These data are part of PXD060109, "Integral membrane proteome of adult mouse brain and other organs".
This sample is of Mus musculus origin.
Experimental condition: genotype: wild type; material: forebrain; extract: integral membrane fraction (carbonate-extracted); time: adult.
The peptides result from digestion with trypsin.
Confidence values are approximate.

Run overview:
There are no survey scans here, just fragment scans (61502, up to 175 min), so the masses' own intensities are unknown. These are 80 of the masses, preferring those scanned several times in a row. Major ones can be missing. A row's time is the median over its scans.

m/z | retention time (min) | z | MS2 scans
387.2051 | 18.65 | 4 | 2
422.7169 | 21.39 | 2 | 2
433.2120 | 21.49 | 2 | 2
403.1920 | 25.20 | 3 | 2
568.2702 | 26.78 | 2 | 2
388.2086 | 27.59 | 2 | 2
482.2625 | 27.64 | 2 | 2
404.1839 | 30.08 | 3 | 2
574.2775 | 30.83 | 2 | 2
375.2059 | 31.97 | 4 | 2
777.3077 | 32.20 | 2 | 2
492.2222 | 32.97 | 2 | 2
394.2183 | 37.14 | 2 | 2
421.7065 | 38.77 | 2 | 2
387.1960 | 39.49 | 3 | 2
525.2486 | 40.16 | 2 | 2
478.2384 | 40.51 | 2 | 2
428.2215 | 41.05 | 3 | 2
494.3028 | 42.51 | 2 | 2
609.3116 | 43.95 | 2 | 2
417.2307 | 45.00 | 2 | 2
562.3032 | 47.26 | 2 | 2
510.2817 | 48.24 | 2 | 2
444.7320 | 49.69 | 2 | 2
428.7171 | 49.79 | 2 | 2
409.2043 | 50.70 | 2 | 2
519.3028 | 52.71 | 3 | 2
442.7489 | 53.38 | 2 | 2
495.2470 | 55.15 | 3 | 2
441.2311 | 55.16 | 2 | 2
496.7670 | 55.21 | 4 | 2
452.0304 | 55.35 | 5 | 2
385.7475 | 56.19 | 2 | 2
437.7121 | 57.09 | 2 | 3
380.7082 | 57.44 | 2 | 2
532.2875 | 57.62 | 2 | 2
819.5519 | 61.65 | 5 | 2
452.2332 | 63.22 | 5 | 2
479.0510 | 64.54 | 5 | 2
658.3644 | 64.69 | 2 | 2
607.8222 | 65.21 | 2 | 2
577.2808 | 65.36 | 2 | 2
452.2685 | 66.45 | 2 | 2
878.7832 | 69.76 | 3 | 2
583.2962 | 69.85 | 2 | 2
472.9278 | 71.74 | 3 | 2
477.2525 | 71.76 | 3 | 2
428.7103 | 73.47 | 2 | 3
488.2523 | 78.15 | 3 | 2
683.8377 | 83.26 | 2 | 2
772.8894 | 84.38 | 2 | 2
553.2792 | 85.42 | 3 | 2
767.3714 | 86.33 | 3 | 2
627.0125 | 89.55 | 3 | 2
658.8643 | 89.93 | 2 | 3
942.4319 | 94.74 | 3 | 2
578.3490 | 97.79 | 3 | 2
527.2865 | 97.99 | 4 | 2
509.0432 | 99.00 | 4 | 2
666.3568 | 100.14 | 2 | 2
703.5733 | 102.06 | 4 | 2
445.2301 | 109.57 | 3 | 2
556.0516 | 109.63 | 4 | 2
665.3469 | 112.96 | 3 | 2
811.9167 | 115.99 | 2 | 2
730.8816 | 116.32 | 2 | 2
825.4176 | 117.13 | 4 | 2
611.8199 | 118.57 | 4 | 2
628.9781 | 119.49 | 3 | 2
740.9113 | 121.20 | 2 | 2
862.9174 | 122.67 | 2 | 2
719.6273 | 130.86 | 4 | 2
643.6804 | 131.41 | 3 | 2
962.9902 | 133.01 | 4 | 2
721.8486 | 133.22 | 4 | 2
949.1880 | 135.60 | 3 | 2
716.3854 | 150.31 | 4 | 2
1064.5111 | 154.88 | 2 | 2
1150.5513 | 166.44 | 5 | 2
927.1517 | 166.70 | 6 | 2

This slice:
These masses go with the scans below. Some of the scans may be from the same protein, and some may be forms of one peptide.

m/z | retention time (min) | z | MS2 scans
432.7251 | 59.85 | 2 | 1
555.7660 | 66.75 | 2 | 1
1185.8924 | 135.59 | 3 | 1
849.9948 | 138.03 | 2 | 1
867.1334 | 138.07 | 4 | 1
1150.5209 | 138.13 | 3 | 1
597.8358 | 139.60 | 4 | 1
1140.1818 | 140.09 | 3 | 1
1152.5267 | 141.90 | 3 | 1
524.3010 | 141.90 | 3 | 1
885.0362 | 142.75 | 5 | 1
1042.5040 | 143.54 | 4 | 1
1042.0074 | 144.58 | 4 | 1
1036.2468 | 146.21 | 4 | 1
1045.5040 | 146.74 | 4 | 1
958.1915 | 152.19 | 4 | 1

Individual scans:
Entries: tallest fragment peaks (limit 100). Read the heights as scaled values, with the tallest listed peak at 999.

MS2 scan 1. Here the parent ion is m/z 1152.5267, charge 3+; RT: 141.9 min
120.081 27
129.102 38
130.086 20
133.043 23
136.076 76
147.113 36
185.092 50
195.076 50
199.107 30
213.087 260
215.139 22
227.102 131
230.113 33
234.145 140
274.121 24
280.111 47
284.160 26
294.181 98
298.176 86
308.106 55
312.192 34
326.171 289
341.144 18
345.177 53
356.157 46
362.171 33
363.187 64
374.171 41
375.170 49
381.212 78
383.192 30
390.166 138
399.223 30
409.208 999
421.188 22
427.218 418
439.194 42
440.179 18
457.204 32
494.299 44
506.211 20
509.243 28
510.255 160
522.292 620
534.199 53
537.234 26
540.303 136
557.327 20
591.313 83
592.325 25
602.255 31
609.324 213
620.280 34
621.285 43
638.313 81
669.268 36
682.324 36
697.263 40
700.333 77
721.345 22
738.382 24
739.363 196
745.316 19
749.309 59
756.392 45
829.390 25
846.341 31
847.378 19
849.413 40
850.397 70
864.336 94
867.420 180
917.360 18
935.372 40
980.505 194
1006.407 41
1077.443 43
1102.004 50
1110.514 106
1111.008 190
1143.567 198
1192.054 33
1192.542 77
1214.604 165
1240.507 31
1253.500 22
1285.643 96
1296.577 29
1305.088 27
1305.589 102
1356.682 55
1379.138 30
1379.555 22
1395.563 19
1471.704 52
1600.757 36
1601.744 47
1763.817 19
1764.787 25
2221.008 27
Candidate: [+27.9949]-SPLTIC[+57.0215]FPEYPGSNTYEDAAAYIQTQFESK
Est. probability: 90%
Alternatives: none close
From: Guanine nucleotide-binding protein G(o) subunit alpha (Gnao1, P18872)
Peaks accounted for: 409.21 b4-H2O; 522.29 b5-H2O; 427.22 b4; 326.17 b3; 213.09 b2; 1143.57 y9; 739.36 y6; 980.51 y8; 1111.01 y20(2+) 13C; 867.42 y7; 1214.60 y10; 510.26 y4; 234.15 y2; 390.17 int PEY; 540.30 b5; 227.10 int PE; 1110.51 y20(2+); 294.18 int PLT-H2O; 1285.64 y11; 298.18 a3; 638.31 y5; 700.33 b6; 136.08 Y immonium; 850.40 y7-NH3; 363.19 y3; 308.11 int C[+57.0215]F; 1356.68 y12; 345.18 y3-H2O; 534.20 int C[+57.0215]FPE; 1471.70 y13; 185.09 a2; 195.08 b2-H2O; 1102.00 y20-NH3(2+); 375.17 int TIC[+57.0215]; 280.11 int C[+57.0215]F-CO; 356.16 int PGSN; 621.29 y5-NH3; 374.17 int FPE; 849.41 y7-H2O; 129.10 y1-H2O; 147.11 y1; 1600.76 y14; 682.32 b6-H2O; 312.19 int PLT; 230.11 int QT; 457.20 int PGSNT; 399.22 a4; 199.11 int PE-CO; 1296.58 y23-NH3(2+); 1305.09 y23(2+); 120.08 F immonium; 537.23 int FPEY; 829.39 b7-H2O; 274.12 int IC[+57.0215]; 133.04 C(cam) immonium; 421.19 int IC[+57.0215]F; 721.35 y6-H2O; 215.14 int LT; 130.09 y1-NH3; 1763.82 y15

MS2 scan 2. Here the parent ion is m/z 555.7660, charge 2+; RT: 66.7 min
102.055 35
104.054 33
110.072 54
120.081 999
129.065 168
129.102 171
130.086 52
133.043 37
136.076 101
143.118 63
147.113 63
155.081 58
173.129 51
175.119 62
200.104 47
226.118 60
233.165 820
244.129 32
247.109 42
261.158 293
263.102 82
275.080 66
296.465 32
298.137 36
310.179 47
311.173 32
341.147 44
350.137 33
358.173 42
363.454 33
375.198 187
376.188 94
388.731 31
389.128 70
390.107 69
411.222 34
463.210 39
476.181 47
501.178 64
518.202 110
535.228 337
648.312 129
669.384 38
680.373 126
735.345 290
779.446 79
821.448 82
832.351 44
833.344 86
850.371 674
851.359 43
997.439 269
Candidate: LFDSIC[+57.0215]NNK
Est. probability: 99%
Alternatives: none close
From: Guanine nucleotide-binding protein G(o) subunit alpha (Gnao1, P18872) (or a close relative)
Peaks accounted for: 120.08 F immonium; 233.17 a2; 850.37 b7; 535.23 y4; 261.16 b2; 735.35 y6; 997.44 y8; 375.20 y3; 129.10 y1-H2O; 648.31 y5; 518.20 y4-NH3; 376.19 b3; 833.34 b7-NH3; 263.10 int FD; 275.08 int C[+57.0215]N; 147.11 y1; 130.09 y1-NH3; 476.18 int DSIC[+57.0215]; 358.17 b3-H2O; 133.04 C(cam) immonium; 350.14 int FDS; 244.13 y2-NH3

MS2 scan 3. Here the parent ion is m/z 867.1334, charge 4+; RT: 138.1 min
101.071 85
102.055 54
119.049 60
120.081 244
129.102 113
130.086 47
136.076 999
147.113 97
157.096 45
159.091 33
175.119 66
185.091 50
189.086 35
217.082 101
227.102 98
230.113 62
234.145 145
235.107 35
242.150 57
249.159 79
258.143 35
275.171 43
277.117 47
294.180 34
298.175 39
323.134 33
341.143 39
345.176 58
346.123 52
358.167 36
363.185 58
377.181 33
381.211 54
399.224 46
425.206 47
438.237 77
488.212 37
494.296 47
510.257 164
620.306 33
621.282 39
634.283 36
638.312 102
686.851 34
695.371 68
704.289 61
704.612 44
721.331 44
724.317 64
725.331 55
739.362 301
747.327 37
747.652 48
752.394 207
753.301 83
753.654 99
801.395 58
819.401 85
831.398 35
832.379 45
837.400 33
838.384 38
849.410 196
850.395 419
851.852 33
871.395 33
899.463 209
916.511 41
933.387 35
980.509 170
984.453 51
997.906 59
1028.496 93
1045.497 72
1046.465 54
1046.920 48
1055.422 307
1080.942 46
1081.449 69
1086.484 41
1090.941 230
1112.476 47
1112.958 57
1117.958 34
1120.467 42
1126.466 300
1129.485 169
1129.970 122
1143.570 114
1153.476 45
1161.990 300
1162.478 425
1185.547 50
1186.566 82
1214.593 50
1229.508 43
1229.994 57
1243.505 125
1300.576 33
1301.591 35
Relative to scan 1, this peptide measures about 9.95 Da heavier. Recurring here: scan 1's y2, y3, y4, y5, y6, y8, y9 and y10.
Candidate: SPLTIC[+57.0215]FPEYPGSNTYEDAAAYIQTQFESK with a calcium ion in place of two protons (+37.947 Da) (unlocalised)
Est. probability: 90%
Alternatives: none close
From: Guanine nucleotide-binding protein G(o) subunit alpha (Gnao1, P18872)
Peaks accounted for: 136.08 Y immonium; 850.40 y7-NH3; 739.36 y6; 120.08 F immonium; 849.41 y7-H2O; 980.51 y8; 1129.49 y20(2+); 510.26 y4; 234.15 y2; 1143.57 y9; 129.10 y1-H2O; 638.31 y5; 217.08 int ES; 227.10 int PE; 147.11 y1; 101.07 Q immonium; 819.40 b7; 1045.50 b9; 1081.45 y19(2+) 13C; 230.11 int QT; 801.40 b7-H2O; 345.18 y3-H2O; 363.19 y3; 242.15 int IQ; 102.06 E immonium; 381.21 b4-H2O; 185.09 b2; 1214.59 y10; 277.12 int FE; 425.21 y7-H2O(2+); 130.09 y1-NH3; 494.30 b5-H2O; 1080.94 y19(2+); 399.22 b4; 157.10 a2; 1120.47 y20-H2O(2+); 621.28 y5-NH3; 298.18 b3; 235.11 int AY; 189.09 int ES-CO; 620.31 y5-H2O; 377.18 int TQF

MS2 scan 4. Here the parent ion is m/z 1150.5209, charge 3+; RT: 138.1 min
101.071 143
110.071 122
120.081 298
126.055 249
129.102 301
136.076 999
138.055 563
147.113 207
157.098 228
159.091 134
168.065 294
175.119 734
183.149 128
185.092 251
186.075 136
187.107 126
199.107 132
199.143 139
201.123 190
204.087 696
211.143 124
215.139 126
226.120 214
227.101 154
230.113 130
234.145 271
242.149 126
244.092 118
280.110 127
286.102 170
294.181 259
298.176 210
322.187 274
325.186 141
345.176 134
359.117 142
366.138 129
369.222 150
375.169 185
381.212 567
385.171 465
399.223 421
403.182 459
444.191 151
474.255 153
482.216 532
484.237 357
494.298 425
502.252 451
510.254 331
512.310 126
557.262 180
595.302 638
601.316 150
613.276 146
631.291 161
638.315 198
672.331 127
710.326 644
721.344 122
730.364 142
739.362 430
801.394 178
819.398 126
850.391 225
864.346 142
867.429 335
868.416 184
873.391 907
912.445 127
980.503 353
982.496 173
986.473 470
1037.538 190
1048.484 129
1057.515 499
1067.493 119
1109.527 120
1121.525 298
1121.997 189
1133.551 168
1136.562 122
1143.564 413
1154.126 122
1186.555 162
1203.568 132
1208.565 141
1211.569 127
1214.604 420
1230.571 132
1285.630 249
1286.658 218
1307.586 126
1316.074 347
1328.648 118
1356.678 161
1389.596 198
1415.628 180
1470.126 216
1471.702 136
Against scan 1, this peptide measures about 6.02 Da lighter. Shared peaks include that scan's y6, y7, y8, y9, y10, y11, y12 and y13.
Candidate: SPLTIC[+57.0215]FPEYPGSNTYEDAAAYIQTQFESK, carrying a sodium ion in place of a proton (+21.982 Da) at an undetermined site
Est. probability: 90%
Alternatives: none close
From: Guanine nucleotide-binding protein G(o) subunit alpha (Gnao1, P18872)
Peaks accounted for: 136.08 Y immonium; 873.39 y15-H2O(2+); 381.21 b4-H2O; 739.36 y6; 494.30 b5-H2O; 399.22 b4; 1214.60 y10; 1143.56 y9; 980.50 y8; 1316.07 y23(2+); 867.43 y7; 510.25 y4; 129.10 y1-H2O; 120.08 F immonium; 234.15 y2; 185.09 b2; 1285.63 y11; 157.10 a2; 850.39 y7-NH3; 298.18 b3; 147.11 y1; 1389.60 y24(2+); 638.32 y5; 375.17 int TIC[+57.0215]; 801.39 b7-H2O; 1356.68 y12; 101.07 Q immonium; 1471.70 y13; 345.18 y3-H2O; 672.33 b6; 1307.59 y23-NH3(2+); 512.31 b5; 819.40 b7; 721.34 y6-H2O; 1067.49 b9

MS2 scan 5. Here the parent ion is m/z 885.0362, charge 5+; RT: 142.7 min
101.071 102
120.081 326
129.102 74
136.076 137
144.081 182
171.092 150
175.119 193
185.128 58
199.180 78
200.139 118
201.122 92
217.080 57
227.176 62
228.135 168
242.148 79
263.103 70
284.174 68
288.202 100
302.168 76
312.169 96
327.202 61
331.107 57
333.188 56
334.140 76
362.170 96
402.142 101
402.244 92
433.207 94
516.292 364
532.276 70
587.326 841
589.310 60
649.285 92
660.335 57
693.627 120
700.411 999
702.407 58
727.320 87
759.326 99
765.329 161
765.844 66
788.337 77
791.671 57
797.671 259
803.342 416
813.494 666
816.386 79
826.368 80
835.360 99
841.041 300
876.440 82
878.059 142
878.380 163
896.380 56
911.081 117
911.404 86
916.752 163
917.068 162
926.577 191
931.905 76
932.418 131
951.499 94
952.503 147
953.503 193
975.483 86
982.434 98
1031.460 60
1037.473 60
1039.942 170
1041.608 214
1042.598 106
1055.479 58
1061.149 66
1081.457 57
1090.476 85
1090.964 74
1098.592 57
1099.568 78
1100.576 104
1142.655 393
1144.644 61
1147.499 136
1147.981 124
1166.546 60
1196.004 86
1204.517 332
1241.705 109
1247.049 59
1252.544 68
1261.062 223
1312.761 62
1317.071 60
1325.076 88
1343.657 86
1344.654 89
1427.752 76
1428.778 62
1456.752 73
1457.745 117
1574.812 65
Candidate: NRSPNKEIYC[+57.0215]HMTC[+57.0215]ATDTNNIQVVFDAVTDIIIANNLR
Est. probability: 99%
Alternatives: none close
From: Guanine nucleotide-binding protein G(o) subunit alpha (Gnao1, P18872)
Peaks accounted for: 700.41 y6; 587.33 y5; 813.49 y7; 803.34 b20(3+); 1142.66 y10; 516.29 y4; 1204.52 b20(2+); 120.08 F immonium; 841.04 b21(3+); 1261.06 b21(2+); 1041.61 y9; 175.12 y1; 926.58 y8; 1039.94 b17(2+); 228.14 int NI; 916.75 b23(3+); 765.33 b19(3+); 136.08 Y immonium; 1147.50 b19(2+); 693.63 b17(3+); 200.14 int NI-CO; 1241.71 y11; 101.07 Q immonium; 288.20 y2; 982.43 b16(2+); 362.17 int VFD; 433.21 int VFDA; 201.12 int VT; 402.24 y3; 1325.08 b22(2+); 727.32 b18(3+); 1196.00 b20-NH3(2+); 1090.48 b18(2+); 242.15 int IQ; 816.39 b13(2+); 199.18 int II-CO; 931.91 b15(2+); 334.14 int FDA; 263.10 int FD; 1252.54 b21-NH3(2+); 765.84 b12(2+); 227.18 int II; 1312.76 y12; 327.20 int QVV; 185.13 int IA; 217.08 int TD; 1081.46 b18-H2O(2+); 896.38 b14(2+)

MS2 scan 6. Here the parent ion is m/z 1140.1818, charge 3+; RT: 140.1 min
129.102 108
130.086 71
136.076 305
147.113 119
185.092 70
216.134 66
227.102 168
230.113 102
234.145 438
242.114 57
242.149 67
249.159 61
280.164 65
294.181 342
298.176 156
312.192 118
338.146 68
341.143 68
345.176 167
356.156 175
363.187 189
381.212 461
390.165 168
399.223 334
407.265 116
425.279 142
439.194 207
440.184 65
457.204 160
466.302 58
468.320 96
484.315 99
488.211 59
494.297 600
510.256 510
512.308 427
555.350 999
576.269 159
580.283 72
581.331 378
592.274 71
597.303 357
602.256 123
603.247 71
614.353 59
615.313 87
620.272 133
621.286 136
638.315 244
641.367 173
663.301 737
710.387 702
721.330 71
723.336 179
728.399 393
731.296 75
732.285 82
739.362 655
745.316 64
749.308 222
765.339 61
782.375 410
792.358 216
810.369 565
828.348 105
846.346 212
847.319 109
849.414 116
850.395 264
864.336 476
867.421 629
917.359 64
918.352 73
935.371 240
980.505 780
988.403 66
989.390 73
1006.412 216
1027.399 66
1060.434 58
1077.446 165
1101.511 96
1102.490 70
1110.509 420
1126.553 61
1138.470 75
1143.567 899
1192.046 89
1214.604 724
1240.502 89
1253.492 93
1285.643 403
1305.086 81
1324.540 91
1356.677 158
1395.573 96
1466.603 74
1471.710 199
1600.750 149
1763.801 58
Relative to scan 4, the neutral mass is about 31.02 Da lighter. Recurring here: scan 4's y6, y7, y8, y9, y10, y11, y12 and y13.
Candidate: SPLTIC[+47.9847]FPEYPGSNTYEDAAAYIQTQFESK
Est. probability: 90%
Alternatives: none close
From: Guanine nucleotide-binding protein G(o) subunit alpha (Gnao1, P18872)
Peaks accounted for: 1143.57 y9; 980.51 y8; 663.30 b6; 1214.60 y10; 739.36 y6; 867.42 y7; 494.30 b5-H2O; 810.37 b7; 510.26 y4; 381.21 b4-H2O; 234.15 y2; 512.31 b5; 1110.51 y20(2+); 782.38 a7; 1285.64 y11; 294.18 int PLT-H2O; 399.22 b4; 136.08 Y immonium; 850.40 y7-NH3; 638.32 y5; 792.36 b7-H2O; 1471.71 y13; 363.19 y3; 723.34 int PLTIC[+47.9847]F; 356.16 int PGSN; 227.10 int PE; 390.17 int PEY; 345.18 y3-H2O; 457.20 int PGSNT; 576.27 int PLTIC[+47.9847]; 1356.68 y12; 298.18 b3; 1600.75 y14; 425.28 int PLTI; 621.29 y5-NH3; 620.27 int PGSNTY; 147.11 y1; 312.19 int PLT; 849.41 y7-H2O; 129.10 y1-H2O; 230.11 int QT; 484.32 a5; 1101.51 y20-H2O(2+); 1192.05 y21(2+); 1305.09 y23(2+); 130.09 y1-NH3; 185.09 b2; 242.15 int IQ; 216.13 y2-H2O; 280.16 b3-H2O; 1763.80 y15; 242.11 int PGS

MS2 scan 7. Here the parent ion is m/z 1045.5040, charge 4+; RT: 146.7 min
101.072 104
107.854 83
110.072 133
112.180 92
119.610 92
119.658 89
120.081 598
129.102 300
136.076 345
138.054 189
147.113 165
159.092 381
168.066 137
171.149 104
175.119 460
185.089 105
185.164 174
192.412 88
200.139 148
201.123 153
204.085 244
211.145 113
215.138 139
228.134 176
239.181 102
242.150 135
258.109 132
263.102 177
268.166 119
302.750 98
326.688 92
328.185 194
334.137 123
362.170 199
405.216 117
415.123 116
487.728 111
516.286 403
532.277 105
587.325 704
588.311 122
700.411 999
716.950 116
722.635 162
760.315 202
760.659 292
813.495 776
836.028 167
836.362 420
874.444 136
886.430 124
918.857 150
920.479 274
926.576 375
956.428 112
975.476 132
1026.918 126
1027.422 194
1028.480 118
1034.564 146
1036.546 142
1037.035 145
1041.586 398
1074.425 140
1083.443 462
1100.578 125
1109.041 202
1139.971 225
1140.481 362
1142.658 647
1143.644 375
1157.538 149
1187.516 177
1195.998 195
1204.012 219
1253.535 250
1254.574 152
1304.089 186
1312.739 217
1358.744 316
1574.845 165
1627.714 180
Candidate: SPNKEIYC[+57.0215]HMT[+27.9949]C[+57.0215]ATDTNNIQVVFDAVTDIIIANNLR
Est. probability: 10%
Alternatives: SPNKEIYC[+57.0215]HMTC[+57.0215]AT[+27.9949]DTNNIQVVFDAVTDIIIANNLR (10%); S[+27.9949]PNKEIYC[+57.0215]HMTC[+57.0215]ATDTNNIQVVFDAVTDIIIANNLR (5%); SPNK[+27.9949]EIYC[+57.0215]HMTC[+57.0215]ATDTNNIQVVFDAVTDIIIANNLR (5%)
The doubt is over which residue is modified.
From: Guanine nucleotide-binding protein G(o) subunit alpha (Gnao1, P18872), if the peptide is right
Peaks accounted for (top candidate): 700.41 y6; 813.50 y7; 587.33 y5; 1142.66 y10; 120.08 F immonium; 1083.44 b18(2+); 175.12 y1; 836.36 b21(3+) 13C; 516.29 y4; 1041.59 y9; 926.58 y8; 1140.48 b19(2+) 13C; 136.08 Y immonium; 1253.54 b21(2+); 1139.97 b19(2+); 1204.01 b20(2+); 1312.74 y12; 760.32 b19(3+); 362.17 int VFD; 263.10 int FD; 228.13 int NI; 836.03 b21(3+); 1574.85 y14; 722.64 b18(3+); 201.12 int VT; 918.86 b15(2+); 200.14 int NI-CO; 1074.43 b18-H2O(2+); 242.15 int IQ; 110.07 H immonium; 334.14 int FDA; 956.43 b24(3+); 487.73 b8-H2O(2+); 185.09 b2; 101.07 Q immonium

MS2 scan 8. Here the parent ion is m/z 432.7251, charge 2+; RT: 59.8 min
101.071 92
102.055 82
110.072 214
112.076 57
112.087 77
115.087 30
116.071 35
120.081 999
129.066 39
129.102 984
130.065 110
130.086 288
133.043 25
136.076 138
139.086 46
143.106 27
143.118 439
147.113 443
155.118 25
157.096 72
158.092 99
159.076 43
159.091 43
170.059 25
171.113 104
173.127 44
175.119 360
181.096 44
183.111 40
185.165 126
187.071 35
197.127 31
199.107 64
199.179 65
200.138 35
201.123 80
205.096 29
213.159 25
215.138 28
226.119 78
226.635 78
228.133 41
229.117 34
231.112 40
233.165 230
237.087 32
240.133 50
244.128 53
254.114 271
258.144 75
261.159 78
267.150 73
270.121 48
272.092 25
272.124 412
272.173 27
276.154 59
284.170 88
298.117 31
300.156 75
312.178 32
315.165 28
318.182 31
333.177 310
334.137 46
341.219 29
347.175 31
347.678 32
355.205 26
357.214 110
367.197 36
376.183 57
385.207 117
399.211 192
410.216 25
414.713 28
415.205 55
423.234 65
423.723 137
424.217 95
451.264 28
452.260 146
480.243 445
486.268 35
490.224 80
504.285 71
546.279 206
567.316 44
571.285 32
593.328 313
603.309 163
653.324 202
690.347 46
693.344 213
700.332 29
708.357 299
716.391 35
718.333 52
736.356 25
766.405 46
Candidate: [+27.9949]-KDLFGEK
Est. probability: 85%
Alternatives: none close
From: Guanine nucleotide-binding protein G(o) subunit alpha (Gnao1, P18872)
Peaks accounted for: 120.08 F immonium; 129.10 a1; 480.24 y4; 147.11 y1; 272.12 b2; 593.33 y5; 333.18 y3; 708.36 y6; 130.09 y1-NH3; 254.11 b2-H2O; 233.17 int LF-CO; 423.72 precursor-H2O(2+); 385.21 b3; 357.21 a3; 424.22 precursor-NH3(2+); 102.06 E immonium; 201.12 int DL-CO; 261.16 int LF; 258.14 y2-H2O; 157.10 b1; 276.15 y2; 376.18 int DLF; 244.13 a2; 718.33 b6; 334.14 int FGE; 690.35 y6-H2O; 159.08 int GE-CO; 367.20 b3-H2O; 187.07 int GE; 229.12 int DL; 571.29 b5-H2O; 318.18 int LFG; 700.33 b6-H2O; 205.10 int FG; 315.17 y3-H2O

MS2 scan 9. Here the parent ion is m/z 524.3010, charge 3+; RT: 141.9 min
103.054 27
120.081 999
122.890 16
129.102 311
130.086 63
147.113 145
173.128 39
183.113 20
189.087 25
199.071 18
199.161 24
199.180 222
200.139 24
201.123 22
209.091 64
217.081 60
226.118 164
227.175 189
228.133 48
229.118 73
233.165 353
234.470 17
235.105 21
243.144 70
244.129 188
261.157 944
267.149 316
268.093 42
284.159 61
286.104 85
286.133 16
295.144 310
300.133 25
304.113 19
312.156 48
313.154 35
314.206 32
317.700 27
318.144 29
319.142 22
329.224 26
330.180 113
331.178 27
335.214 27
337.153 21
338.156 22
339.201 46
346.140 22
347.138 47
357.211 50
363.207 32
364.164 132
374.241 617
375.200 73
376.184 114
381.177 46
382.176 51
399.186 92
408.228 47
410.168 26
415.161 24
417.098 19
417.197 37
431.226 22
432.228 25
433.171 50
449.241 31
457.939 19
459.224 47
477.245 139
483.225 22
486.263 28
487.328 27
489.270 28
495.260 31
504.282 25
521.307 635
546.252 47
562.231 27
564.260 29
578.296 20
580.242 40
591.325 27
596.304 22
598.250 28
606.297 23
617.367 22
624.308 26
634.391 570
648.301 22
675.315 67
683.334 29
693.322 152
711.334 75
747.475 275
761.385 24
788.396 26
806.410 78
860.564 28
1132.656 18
Candidate: FFIDTSIILFLNK
Est. probability: 99%
Alternatives: none close
From: Guanine nucleotide-binding protein G(o) subunit alpha (Gnao1, P18872)
Peaks accounted for: 120.08 F immonium; 261.16 y2; 521.31 y4; 374.24 y3; 634.39 y5; 267.15 a2; 129.10 y1-H2O; 295.14 b2; 747.48 y6; 199.18 int II-CO; 227.18 int II; 244.13 y2-NH3; 693.32 b6-H2O; 147.11 y1; 376.18 int FID; 286.10 int DTS-H2O; 806.41 b7-H2O; 711.33 b6; 375.20 int FLN; 229.12 int ID; 243.14 y2-H2O; 130.09 y1-NH3; 217.08 int DT; 357.21 y3-NH3; 228.13 int LN; 408.23 b3; 173.13 int SI-CO; 417.20 int IDTS; 314.21 int SII; 860.56 y7; 317.70 y5(2+); 487.33 int IILF; 624.31 b5; 189.09 int TS; 504.28 y4-NH3; 200.14 int LN-CO; 606.30 b5-H2O; 617.37 y5-NH3; 201.12 int SI; 596.30 a5; 183.11 int SI-H2O; 304.11 int DTS; 199.07 int DT-H2O

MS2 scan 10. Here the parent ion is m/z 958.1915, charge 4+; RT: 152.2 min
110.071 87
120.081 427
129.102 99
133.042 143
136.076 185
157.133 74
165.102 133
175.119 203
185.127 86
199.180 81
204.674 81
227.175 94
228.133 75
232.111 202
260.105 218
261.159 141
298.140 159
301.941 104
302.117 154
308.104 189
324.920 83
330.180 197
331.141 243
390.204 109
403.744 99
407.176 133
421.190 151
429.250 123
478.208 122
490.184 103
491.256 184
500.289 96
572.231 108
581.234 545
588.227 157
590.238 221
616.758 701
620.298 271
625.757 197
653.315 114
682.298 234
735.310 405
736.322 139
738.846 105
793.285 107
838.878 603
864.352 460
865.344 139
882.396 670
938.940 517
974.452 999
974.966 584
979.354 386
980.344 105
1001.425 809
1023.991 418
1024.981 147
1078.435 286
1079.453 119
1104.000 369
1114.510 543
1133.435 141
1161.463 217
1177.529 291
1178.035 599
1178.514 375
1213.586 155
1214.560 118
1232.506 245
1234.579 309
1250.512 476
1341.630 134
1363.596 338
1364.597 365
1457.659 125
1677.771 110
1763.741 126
Candidate: WIHC[+47.9847]FEDVTAIIFC[+57.0215]VALSGYDQVLHEDETTNR
Est. probability: 85%
Alternatives: none close
From: Guanine nucleotide-binding protein G(o) subunit alpha (Gnao1, P18872)
Peaks accounted for: 974.45 y17(2+); 1001.43 y8; 616.76 b10-H2O(2+); 882.40 y15(2+); 838.88 y14(2+); 1178.04 y20(2+) 13C; 581.23 b9-H2O(2+); 1114.51 y9; 938.94 y16(2+); 1250.51 b10; 864.35 y7; 120.08 F immonium; 1023.99 y18(2+); 979.35 b7; 1104.00 y19(2+); 1364.60 b11 13C; 1363.60 b11; 1177.53 y20(2+); 1078.44 b8; 620.30 y5; 1232.51 b10-H2O; 331.14 int C[+57.0215]VA; 682.30 b11(2+); 590.24 b9(2+); 260.11 int C[+57.0215]V; 1161.46 b9-H2O; 175.12 y1; 232.11 int C[+57.0215]V-CO; 625.76 b10(2+); 308.10 int FC[+57.0215]; 136.08 Y immonium; 491.26 y4; 588.23 b4; 1213.59 y10; 421.19 int IFC[+57.0215]; 1024.98 b17-H2O(2+); 133.04 C(cam) immonium; 261.16 int IF; 1341.63 y11; 407.18 int FC[+57.0215]V; 478.21 int FC[+57.0215]VA; 390.20 y3; 738.85 b12(2+); 490.18 b7(2+); 227.18 int II; 110.07 H immonium; 185.13 int AI; 199.18 int II-CO; 228.13 int QV; 157.13 int AI-CO

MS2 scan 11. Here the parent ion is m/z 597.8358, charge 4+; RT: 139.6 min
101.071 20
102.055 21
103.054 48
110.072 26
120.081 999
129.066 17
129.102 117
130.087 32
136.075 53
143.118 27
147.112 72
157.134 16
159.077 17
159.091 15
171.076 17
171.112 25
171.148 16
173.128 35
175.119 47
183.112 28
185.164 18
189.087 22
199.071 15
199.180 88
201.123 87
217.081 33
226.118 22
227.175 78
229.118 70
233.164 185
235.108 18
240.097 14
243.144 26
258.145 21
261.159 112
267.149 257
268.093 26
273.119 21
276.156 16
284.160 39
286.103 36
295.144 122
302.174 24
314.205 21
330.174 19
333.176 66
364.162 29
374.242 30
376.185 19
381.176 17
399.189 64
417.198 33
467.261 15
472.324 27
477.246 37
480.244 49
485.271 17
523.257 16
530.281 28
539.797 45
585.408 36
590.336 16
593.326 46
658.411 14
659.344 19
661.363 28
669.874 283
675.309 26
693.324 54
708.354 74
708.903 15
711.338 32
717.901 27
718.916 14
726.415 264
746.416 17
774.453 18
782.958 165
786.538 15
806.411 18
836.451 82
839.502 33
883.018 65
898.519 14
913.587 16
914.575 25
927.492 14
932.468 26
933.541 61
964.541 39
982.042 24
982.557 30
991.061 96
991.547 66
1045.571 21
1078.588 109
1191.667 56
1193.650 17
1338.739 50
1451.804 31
Relative to scan 9, this peptide measures about 817.43 Da heavier. Shared peaks include scan 9's b2, b6 and y1. Shifted by that mass, divided by the ion's charge: scan 9's y2 to 1078.59 (y9 here), y3 to 1191.67 (y10 here), y4 to 1338.74 (y11 here), y5 to 1451.80 (y12 here), y5(2+) to 726.42 (y12(2+) here).
Candidate: FFIDTSIILFLNKKDLFGEK
Est. probability: 99%
Alternatives: none close
From: Guanine nucleotide-binding protein G(o) subunit alpha (Gnao1, P18872)
Peaks accounted for: 120.08 F immonium; 669.87 y11(2+); 726.42 y12(2+); 267.15 a2; 233.16 int FI-CO; 782.96 y13(2+); 295.14 b2; 129.10 y1-H2O; 261.16 int FI; 1078.59 y9; 991.06 y17(2+); 199.18 int II-CO; 201.12 int SI; 836.45 y7; 227.18 int II; 708.35 y6; 147.11 y1; 229.12 int ID; 333.18 y3; 883.02 y15(2+); 933.54 y16(2+); 1191.67 y10; 693.32 b6-H2O; 1338.74 y11; 480.24 y4; 593.33 y5; 539.80 y9(2+); 964.54 y8; 173.13 int SI-CO; 417.20 int IDTS; 839.50 y14(2+); 217.08 int DT; 130.09 y1-NH3; 711.34 b6; 1451.80 y12; 374.24 int ILF; 661.36 y11-NH3(2+); 183.11 int SI-H2O; 717.90 y12-NH3(2+); 243.14 int NK; 982.04 y17-H2O(2+); 189.09 int TS; 314.21 int SII; 258.15 y2-H2O; 102.06 E immonium; 376.19 int FID; 774.45 y13-NH3(2+); 806.41 b7-H2O; 171.08 int TS-H2O; 276.16 y2; 523.26 b4; 199.07 int DT-H2O

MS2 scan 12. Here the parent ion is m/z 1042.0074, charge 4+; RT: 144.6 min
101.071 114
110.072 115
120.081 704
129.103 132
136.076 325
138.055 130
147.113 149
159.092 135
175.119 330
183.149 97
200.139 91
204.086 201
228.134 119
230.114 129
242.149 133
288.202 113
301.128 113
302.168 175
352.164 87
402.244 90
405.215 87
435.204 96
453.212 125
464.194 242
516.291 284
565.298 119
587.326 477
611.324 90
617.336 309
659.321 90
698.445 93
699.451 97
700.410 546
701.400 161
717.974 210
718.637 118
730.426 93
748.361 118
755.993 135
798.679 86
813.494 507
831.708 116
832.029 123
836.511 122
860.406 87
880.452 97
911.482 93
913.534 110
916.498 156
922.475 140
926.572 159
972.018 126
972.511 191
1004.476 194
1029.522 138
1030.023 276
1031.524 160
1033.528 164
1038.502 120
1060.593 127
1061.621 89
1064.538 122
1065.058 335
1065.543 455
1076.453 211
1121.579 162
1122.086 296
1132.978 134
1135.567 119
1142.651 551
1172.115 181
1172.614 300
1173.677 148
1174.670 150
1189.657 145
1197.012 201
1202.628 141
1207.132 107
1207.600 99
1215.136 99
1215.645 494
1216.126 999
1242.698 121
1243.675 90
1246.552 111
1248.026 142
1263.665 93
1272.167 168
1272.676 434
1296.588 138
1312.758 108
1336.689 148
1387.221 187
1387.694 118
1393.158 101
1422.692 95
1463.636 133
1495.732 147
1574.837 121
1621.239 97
Candidate: unassigned

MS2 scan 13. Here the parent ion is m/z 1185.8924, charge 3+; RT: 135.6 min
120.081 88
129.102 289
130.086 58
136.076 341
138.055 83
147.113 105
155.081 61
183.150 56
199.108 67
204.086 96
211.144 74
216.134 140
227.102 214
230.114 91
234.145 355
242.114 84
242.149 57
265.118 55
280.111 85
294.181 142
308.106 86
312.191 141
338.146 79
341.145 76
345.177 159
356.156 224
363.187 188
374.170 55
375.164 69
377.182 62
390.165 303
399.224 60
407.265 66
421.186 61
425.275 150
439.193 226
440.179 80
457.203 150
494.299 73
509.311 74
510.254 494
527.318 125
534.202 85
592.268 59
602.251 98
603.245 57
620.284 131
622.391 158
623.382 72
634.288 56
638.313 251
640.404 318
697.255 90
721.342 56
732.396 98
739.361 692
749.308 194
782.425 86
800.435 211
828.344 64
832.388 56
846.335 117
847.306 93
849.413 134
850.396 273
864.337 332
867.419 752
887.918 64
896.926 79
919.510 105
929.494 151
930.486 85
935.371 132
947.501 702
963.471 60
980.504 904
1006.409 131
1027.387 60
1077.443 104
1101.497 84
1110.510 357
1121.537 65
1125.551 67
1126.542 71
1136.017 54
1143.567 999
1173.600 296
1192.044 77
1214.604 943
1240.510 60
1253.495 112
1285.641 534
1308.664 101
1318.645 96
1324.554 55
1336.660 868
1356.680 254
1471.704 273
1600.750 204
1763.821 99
Against scan 3, the neutral mass is about 90.15 Da heavier. The peaks in common include that scan's y2, y3, y4, y5, y6, y8, y9 and y10.
Candidate: KSPLTIC[+57.0215]FPEYPGSNTYEDAAAYIQTQFESK
Est. probability: 99%
Alternatives: none close
From: Guanine nucleotide-binding protein G(o) subunit alpha (Gnao1, P18872)
Peaks accounted for: 1143.57 y9; 1214.60 y10; 980.50 y8; 1336.66 b11; 867.42 y7; 947.50 b8; 739.36 y6; 1285.64 y11; 510.25 y4; 1110.51 y20(2+); 234.15 y2; 136.08 Y immonium; 640.40 b6; 390.17 int PEY; 1173.60 b10; 129.10 y1-H2O; 850.40 y7-NH3; 1471.70 y13; 1356.68 y12; 638.31 y5; 356.16 int PGSN; 227.10 int PE; 800.44 b7; 1600.75 y14; 363.19 y3; 345.18 y3-H2O; 622.39 b6-H2O; 929.49 b8-H2O; 425.28 int PLTI; 457.20 int PGSNT; 312.19 b6-NH3(2+); 216.13 b2; 849.41 y7-H2O; 527.32 b5; 147.11 y1; 919.51 a8; 1308.66 a11; 1763.82 y15; 1318.65 b11-H2O; 230.11 int QT; 120.08 F immonium; 782.43 b7-H2O; 308.11 int C[+57.0215]F; 280.11 int C[+57.0215]F-CO; 534.20 int C[+57.0215]FPE; 1101.50 y20-H2O(2+); 242.11 int PGS; 896.93 b16(2+); 1192.04 y21(2+); 211.14 int PL; 509.31 b5-H2O; 623.38 b6-NH3; 1126.54 y9-NH3; 199.11 b2-NH3; 1125.55 y9-H2O; 887.92 b16-H2O(2+); 377.18 int TQF; 155.08 int PG; 963.47 y8-NH3; 399.22 int SPLT; 130.09 y1-NH3; 242.15 int IQ; 183.15 int PL-CO; 374.17 int FPE; 265.12 int TY; 1136.02 b20(2+)

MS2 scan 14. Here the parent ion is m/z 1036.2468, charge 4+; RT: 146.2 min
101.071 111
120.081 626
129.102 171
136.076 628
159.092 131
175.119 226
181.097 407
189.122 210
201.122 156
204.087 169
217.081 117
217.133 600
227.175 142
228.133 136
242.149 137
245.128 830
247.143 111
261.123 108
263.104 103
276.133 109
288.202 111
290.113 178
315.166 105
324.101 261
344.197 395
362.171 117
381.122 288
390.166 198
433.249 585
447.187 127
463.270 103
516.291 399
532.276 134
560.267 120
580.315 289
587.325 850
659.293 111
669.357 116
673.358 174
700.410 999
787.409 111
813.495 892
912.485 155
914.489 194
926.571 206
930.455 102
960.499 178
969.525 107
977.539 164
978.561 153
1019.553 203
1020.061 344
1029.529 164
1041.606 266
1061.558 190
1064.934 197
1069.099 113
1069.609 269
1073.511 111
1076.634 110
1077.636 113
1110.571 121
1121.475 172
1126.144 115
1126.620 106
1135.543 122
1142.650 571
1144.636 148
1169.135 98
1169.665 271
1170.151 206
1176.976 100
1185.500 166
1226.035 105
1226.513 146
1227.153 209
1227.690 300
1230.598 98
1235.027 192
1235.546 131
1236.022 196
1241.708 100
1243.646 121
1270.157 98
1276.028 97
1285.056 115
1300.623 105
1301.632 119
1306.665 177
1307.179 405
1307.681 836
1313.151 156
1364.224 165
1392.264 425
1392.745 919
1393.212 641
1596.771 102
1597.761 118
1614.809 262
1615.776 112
Candidate: SPNKEIYC[+47.9847]HMTC[+57.0215]ATDTNNIQVVFDAVTDIIIANNLR
Est. probability: 30%
Alternatives: none close
From: Guanine nucleotide-binding protein G(o) subunit alpha (Gnao1, P18872), if the peptide is right
Peaks accounted for: 700.41 y6; 813.50 y7; 587.33 y5; 1307.68 y24-NH3(2+) 13C; 136.08 Y immonium; 120.08 F immonium; 1142.65 y10; 1307.18 y24-NH3(2+); 516.29 y4; 1041.61 y9; 175.12 y1; 926.57 y8; 1235.03 b21(2+); 1121.48 b19(2+); 1185.50 b20(2+); 1226.51 b21-NH3(2+); 362.17 int VFD; 669.36 b6; 288.20 y2; 101.07 Q immonium; 1226.04 b21-H2O(2+); 1176.98 b20-NH3(2+); 1241.71 y11

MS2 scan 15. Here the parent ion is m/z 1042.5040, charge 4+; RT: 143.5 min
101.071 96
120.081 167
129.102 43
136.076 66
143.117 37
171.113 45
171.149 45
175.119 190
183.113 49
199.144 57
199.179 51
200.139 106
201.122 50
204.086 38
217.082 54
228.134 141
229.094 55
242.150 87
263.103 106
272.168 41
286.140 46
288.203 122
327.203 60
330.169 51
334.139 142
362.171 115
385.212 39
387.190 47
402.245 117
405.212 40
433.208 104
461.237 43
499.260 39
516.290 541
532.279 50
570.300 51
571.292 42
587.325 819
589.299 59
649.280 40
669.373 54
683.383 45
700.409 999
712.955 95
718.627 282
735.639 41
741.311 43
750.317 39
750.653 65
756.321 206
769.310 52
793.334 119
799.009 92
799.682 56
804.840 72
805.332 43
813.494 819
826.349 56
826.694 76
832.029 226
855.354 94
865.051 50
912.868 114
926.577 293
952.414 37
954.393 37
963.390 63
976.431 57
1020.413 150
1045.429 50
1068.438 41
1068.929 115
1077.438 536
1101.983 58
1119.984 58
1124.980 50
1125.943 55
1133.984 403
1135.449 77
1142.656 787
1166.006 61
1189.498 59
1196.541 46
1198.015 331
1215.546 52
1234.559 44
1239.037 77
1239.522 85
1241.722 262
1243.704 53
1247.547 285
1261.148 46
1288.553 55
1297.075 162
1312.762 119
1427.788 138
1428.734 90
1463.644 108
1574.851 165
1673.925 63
Relative to scan 5, this peptide measures about 254.16 Da lighter. Recurring here: scan 5's y4, y5, y6, y7, y8, y10, y11 and y12. Moved by the same mass, divided by the ion's charge: scan 5's b14(2+) to 769.31 (b12(2+) here), b15(2+) to 804.84 (b13(2+) here), b16(2+) to 855.35 (b14(2+) here), b17(2+) to 912.87 (b15(2+) here), b18(2+) to 963.39 (b16(2+) here).
Candidate: SPNKEIYC[+57.0215]HM[+15.9949]TC[+57.0215]ATDTNNIQVVFDAVTDIIIANNLR
Est. probability: 99%
Alternatives: none close
From: Guanine nucleotide-binding protein G(o) subunit alpha (Gnao1, P18872)
Peaks accounted for: 700.41 y6; 587.33 y5; 813.49 y7; 1142.66 y10; 516.29 y4; 1077.44 b18(2+); 1133.98 b19(2+); 1198.02 b20(2+); 926.58 y8; 1247.55 b21(2+); 718.63 b18(3+); 1241.72 y11; 832.03 b21(3+); 756.32 b19(3+); 175.12 y1; 120.08 F immonium; 1574.85 y14; 1297.08 b22(2+); 1020.41 b17(2+); 334.14 int FDA; 228.13 int NI; 1427.79 y13; 288.20 y2; 1312.76 y12; 402.25 y3; 1068.93 b18-NH3(2+); 362.17 int VFD; 912.87 b15(2+); 1463.64 b25(2+); 200.14 int NI-CO; 263.10 int FD; 433.21 int VFDA; 101.07 Q immonium; 855.35 b14(2+); 799.01 b20(3+); 242.15 int IQ; 1239.04 b21-NH3(2+); 804.84 b13(2+); 136.08 Y immonium; 963.39 b16(2+); 1673.93 y15; 327.20 int QVV; 1189.50 b20-NH3(2+); 199.14 int VV; 229.09 int NN; 1288.55 b22-NH3(2+); 217.08 int TD; 769.31 b12(2+); 570.30 y5-NH3; 201.12 int VT; 865.05 b22(3+); 1124.98 b19-H2O(2+); 183.11 int VT-H2O; 387.19 int DAVT; 286.14 int DAV; 171.11 int AV; 683.38 y6-NH3; 171.15 int VV-CO; 461.24 int VVFD; 1068.44 b18-H2O(2+); 499.26 y4-NH3; 952.41 b24(3+); 954.39 b16-H2O(2+); 143.12 int AV-CO

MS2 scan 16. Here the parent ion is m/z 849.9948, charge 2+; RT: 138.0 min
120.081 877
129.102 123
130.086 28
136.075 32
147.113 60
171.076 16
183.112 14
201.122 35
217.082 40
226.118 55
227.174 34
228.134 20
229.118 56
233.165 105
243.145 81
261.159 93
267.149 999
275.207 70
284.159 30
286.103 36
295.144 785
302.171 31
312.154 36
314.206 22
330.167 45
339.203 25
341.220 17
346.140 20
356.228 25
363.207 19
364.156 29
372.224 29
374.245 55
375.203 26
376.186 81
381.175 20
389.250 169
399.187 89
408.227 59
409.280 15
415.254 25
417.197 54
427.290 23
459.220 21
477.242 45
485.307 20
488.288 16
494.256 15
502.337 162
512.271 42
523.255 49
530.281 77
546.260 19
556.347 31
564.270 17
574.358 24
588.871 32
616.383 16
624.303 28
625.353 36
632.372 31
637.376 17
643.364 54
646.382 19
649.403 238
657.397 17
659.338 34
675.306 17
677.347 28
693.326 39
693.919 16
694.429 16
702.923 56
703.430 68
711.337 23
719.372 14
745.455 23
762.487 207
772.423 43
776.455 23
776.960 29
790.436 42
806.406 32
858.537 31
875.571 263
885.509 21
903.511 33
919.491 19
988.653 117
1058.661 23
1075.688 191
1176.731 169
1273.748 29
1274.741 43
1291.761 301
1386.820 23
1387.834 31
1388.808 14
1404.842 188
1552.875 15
Relative to scan 9, this peptide measures about 128.09 Da heavier. The peaks in common include that scan's b2, b3, b5, b6 and y1. Shifted by that mass: scan 9's y2 to 389.25 (y3 here), y3 to 502.34 (y4 here), y4 to 649.40 (y5 here), y5 to 762.49 (y6 here), y6 to 875.57 (y7 here).
Candidate: FFIDTSIILFLNKK
Est. probability: 99%
Alternatives: none close
From: Guanine nucleotide-binding protein G(o) subunit alpha (Gnao1, P18872)
Peaks accounted for: 267.15 a2; 120.08 F immonium; 295.14 b2; 1291.76 y11; 875.57 y7; 649.40 y5; 762.49 y6; 1075.69 y9; 1404.84 y12; 389.25 y3; 1176.73 y10; 502.34 y4; 129.10 y1-H2O; 988.65 y8; 233.17 int FI-CO; 261.16 int FI; 376.19 int FID; 243.15 int NK; 275.21 y2; 703.43 y12(2+) 13C; 147.11 y1; 408.23 b3; 229.12 int ID; 702.92 y12(2+); 374.25 int ILF; 417.20 int IDTS; 523.26 b4; 330.17 int IDT; 1274.74 y11-NH3; 217.08 int DT; 693.33 b6-H2O; 312.15 int IDT-H2O; 201.12 int SI; 227.17 int II; 588.87 y10(2+); 806.41 b7-H2O; 632.37 y5-NH3; 302.17 int TSI; 858.54 y7-NH3; 284.16 int TSI-H2O; 372.22 y3-NH3; 776.96 y13(2+) 13C; 1273.75 y11-H2O; 130.09 y1-NH3; 624.30 b5; 375.20 int FLN; 415.25 int TSII; 356.23 int LNK; 711.34 b6; 427.29 int SIIL; 776.46 y13(2+); 745.46 y6-NH3; 1058.66 y9-NH3; 314.21 int SII; 228.13 int LN; 485.31 y4-NH3; 646.38 y11(2+); 919.49 b8-H2O; 637.38 y11-H2O(2+); 693.92 y12-H2O(2+); 488.29 int LFLN; 1552.88 b13; 183.11 int SI-H2O

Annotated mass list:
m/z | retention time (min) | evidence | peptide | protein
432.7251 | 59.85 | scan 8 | [+27.9949]-KDLFGEK | Gnao1
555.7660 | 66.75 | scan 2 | LFDSIC[+57.0215]NNK | Gnao1 (or a close relative)
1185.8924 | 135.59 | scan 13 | KSPLTIC[+57.0215]FPEYPGSNTYEDAAAYIQTQFESK | Gnao1
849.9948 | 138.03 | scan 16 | FFIDTSIILFLNKK | Gnao1
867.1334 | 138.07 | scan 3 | SPLTIC[+57.0215]FPEYPGSNTYEDAAAYIQTQFESK, carrying a calcium ion in place of two protons (+37.947 Da) at an undetermined site | Gnao1
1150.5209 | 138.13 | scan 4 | SPLTIC[+57.0215]FPEYPGSNTYEDAAAYIQTQFESK + a sodium ion in place of a proton (+21.982 Da) (site open) | Gnao1
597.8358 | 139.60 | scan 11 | FFIDTSIILFLNKKDLFGEK | Gnao1
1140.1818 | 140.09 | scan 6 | SPLTIC[+47.9847]FPEYPGSNTYEDAAAYIQTQFESK | Gnao1
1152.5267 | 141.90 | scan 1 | [+27.9949]-SPLTIC[+57.0215]FPEYPGSNTYEDAAAYIQTQFESK | Gnao1
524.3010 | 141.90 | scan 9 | FFIDTSIILFLNK | Gnao1
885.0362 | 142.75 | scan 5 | NRSPNKEIYC[+57.0215]HMTC[+57.0215]ATDTNNIQVVFDAVTDIIIANNLR | Gnao1
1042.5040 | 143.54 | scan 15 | SPNKEIYC[+57.0215]HM[+15.9949]TC[+57.0215]ATDTNNIQVVFDAVTDIIIANNLR | Gnao1
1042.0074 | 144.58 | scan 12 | unknown | -
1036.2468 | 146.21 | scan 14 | SPNKEIYC[+47.9847]HMTC[+57.0215]ATDTNNIQVVFDAVTDIIIANNLR (only a guess) | Gnao1, if the peptide is right
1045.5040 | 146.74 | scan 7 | SPNKEIYC[+57.0215]HMT[+27.9949]C[+57.0215]ATDTNNIQVVFDAVTDIIIANNLR (only a guess) | Gnao1, if the peptide is right
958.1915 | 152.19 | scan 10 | WIHC[+47.9847]FEDVTAIIFC[+57.0215]VALSGYDQVLHEDETTNR | Gnao1

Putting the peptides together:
- Scans 1, 2, 3, 4, 5, 6, 8, 9, 10, 11, 13, 15 and 16: 10 peptides of Guanine nucleotide-binding protein G(o) subunit alpha (Gnao1, P18872). These scans cover residues 212-243, 250-278 and 281-349 of its 354 residues. 1 of the peptides could also come from a close relative. Scans 7 and 14 may belong here too.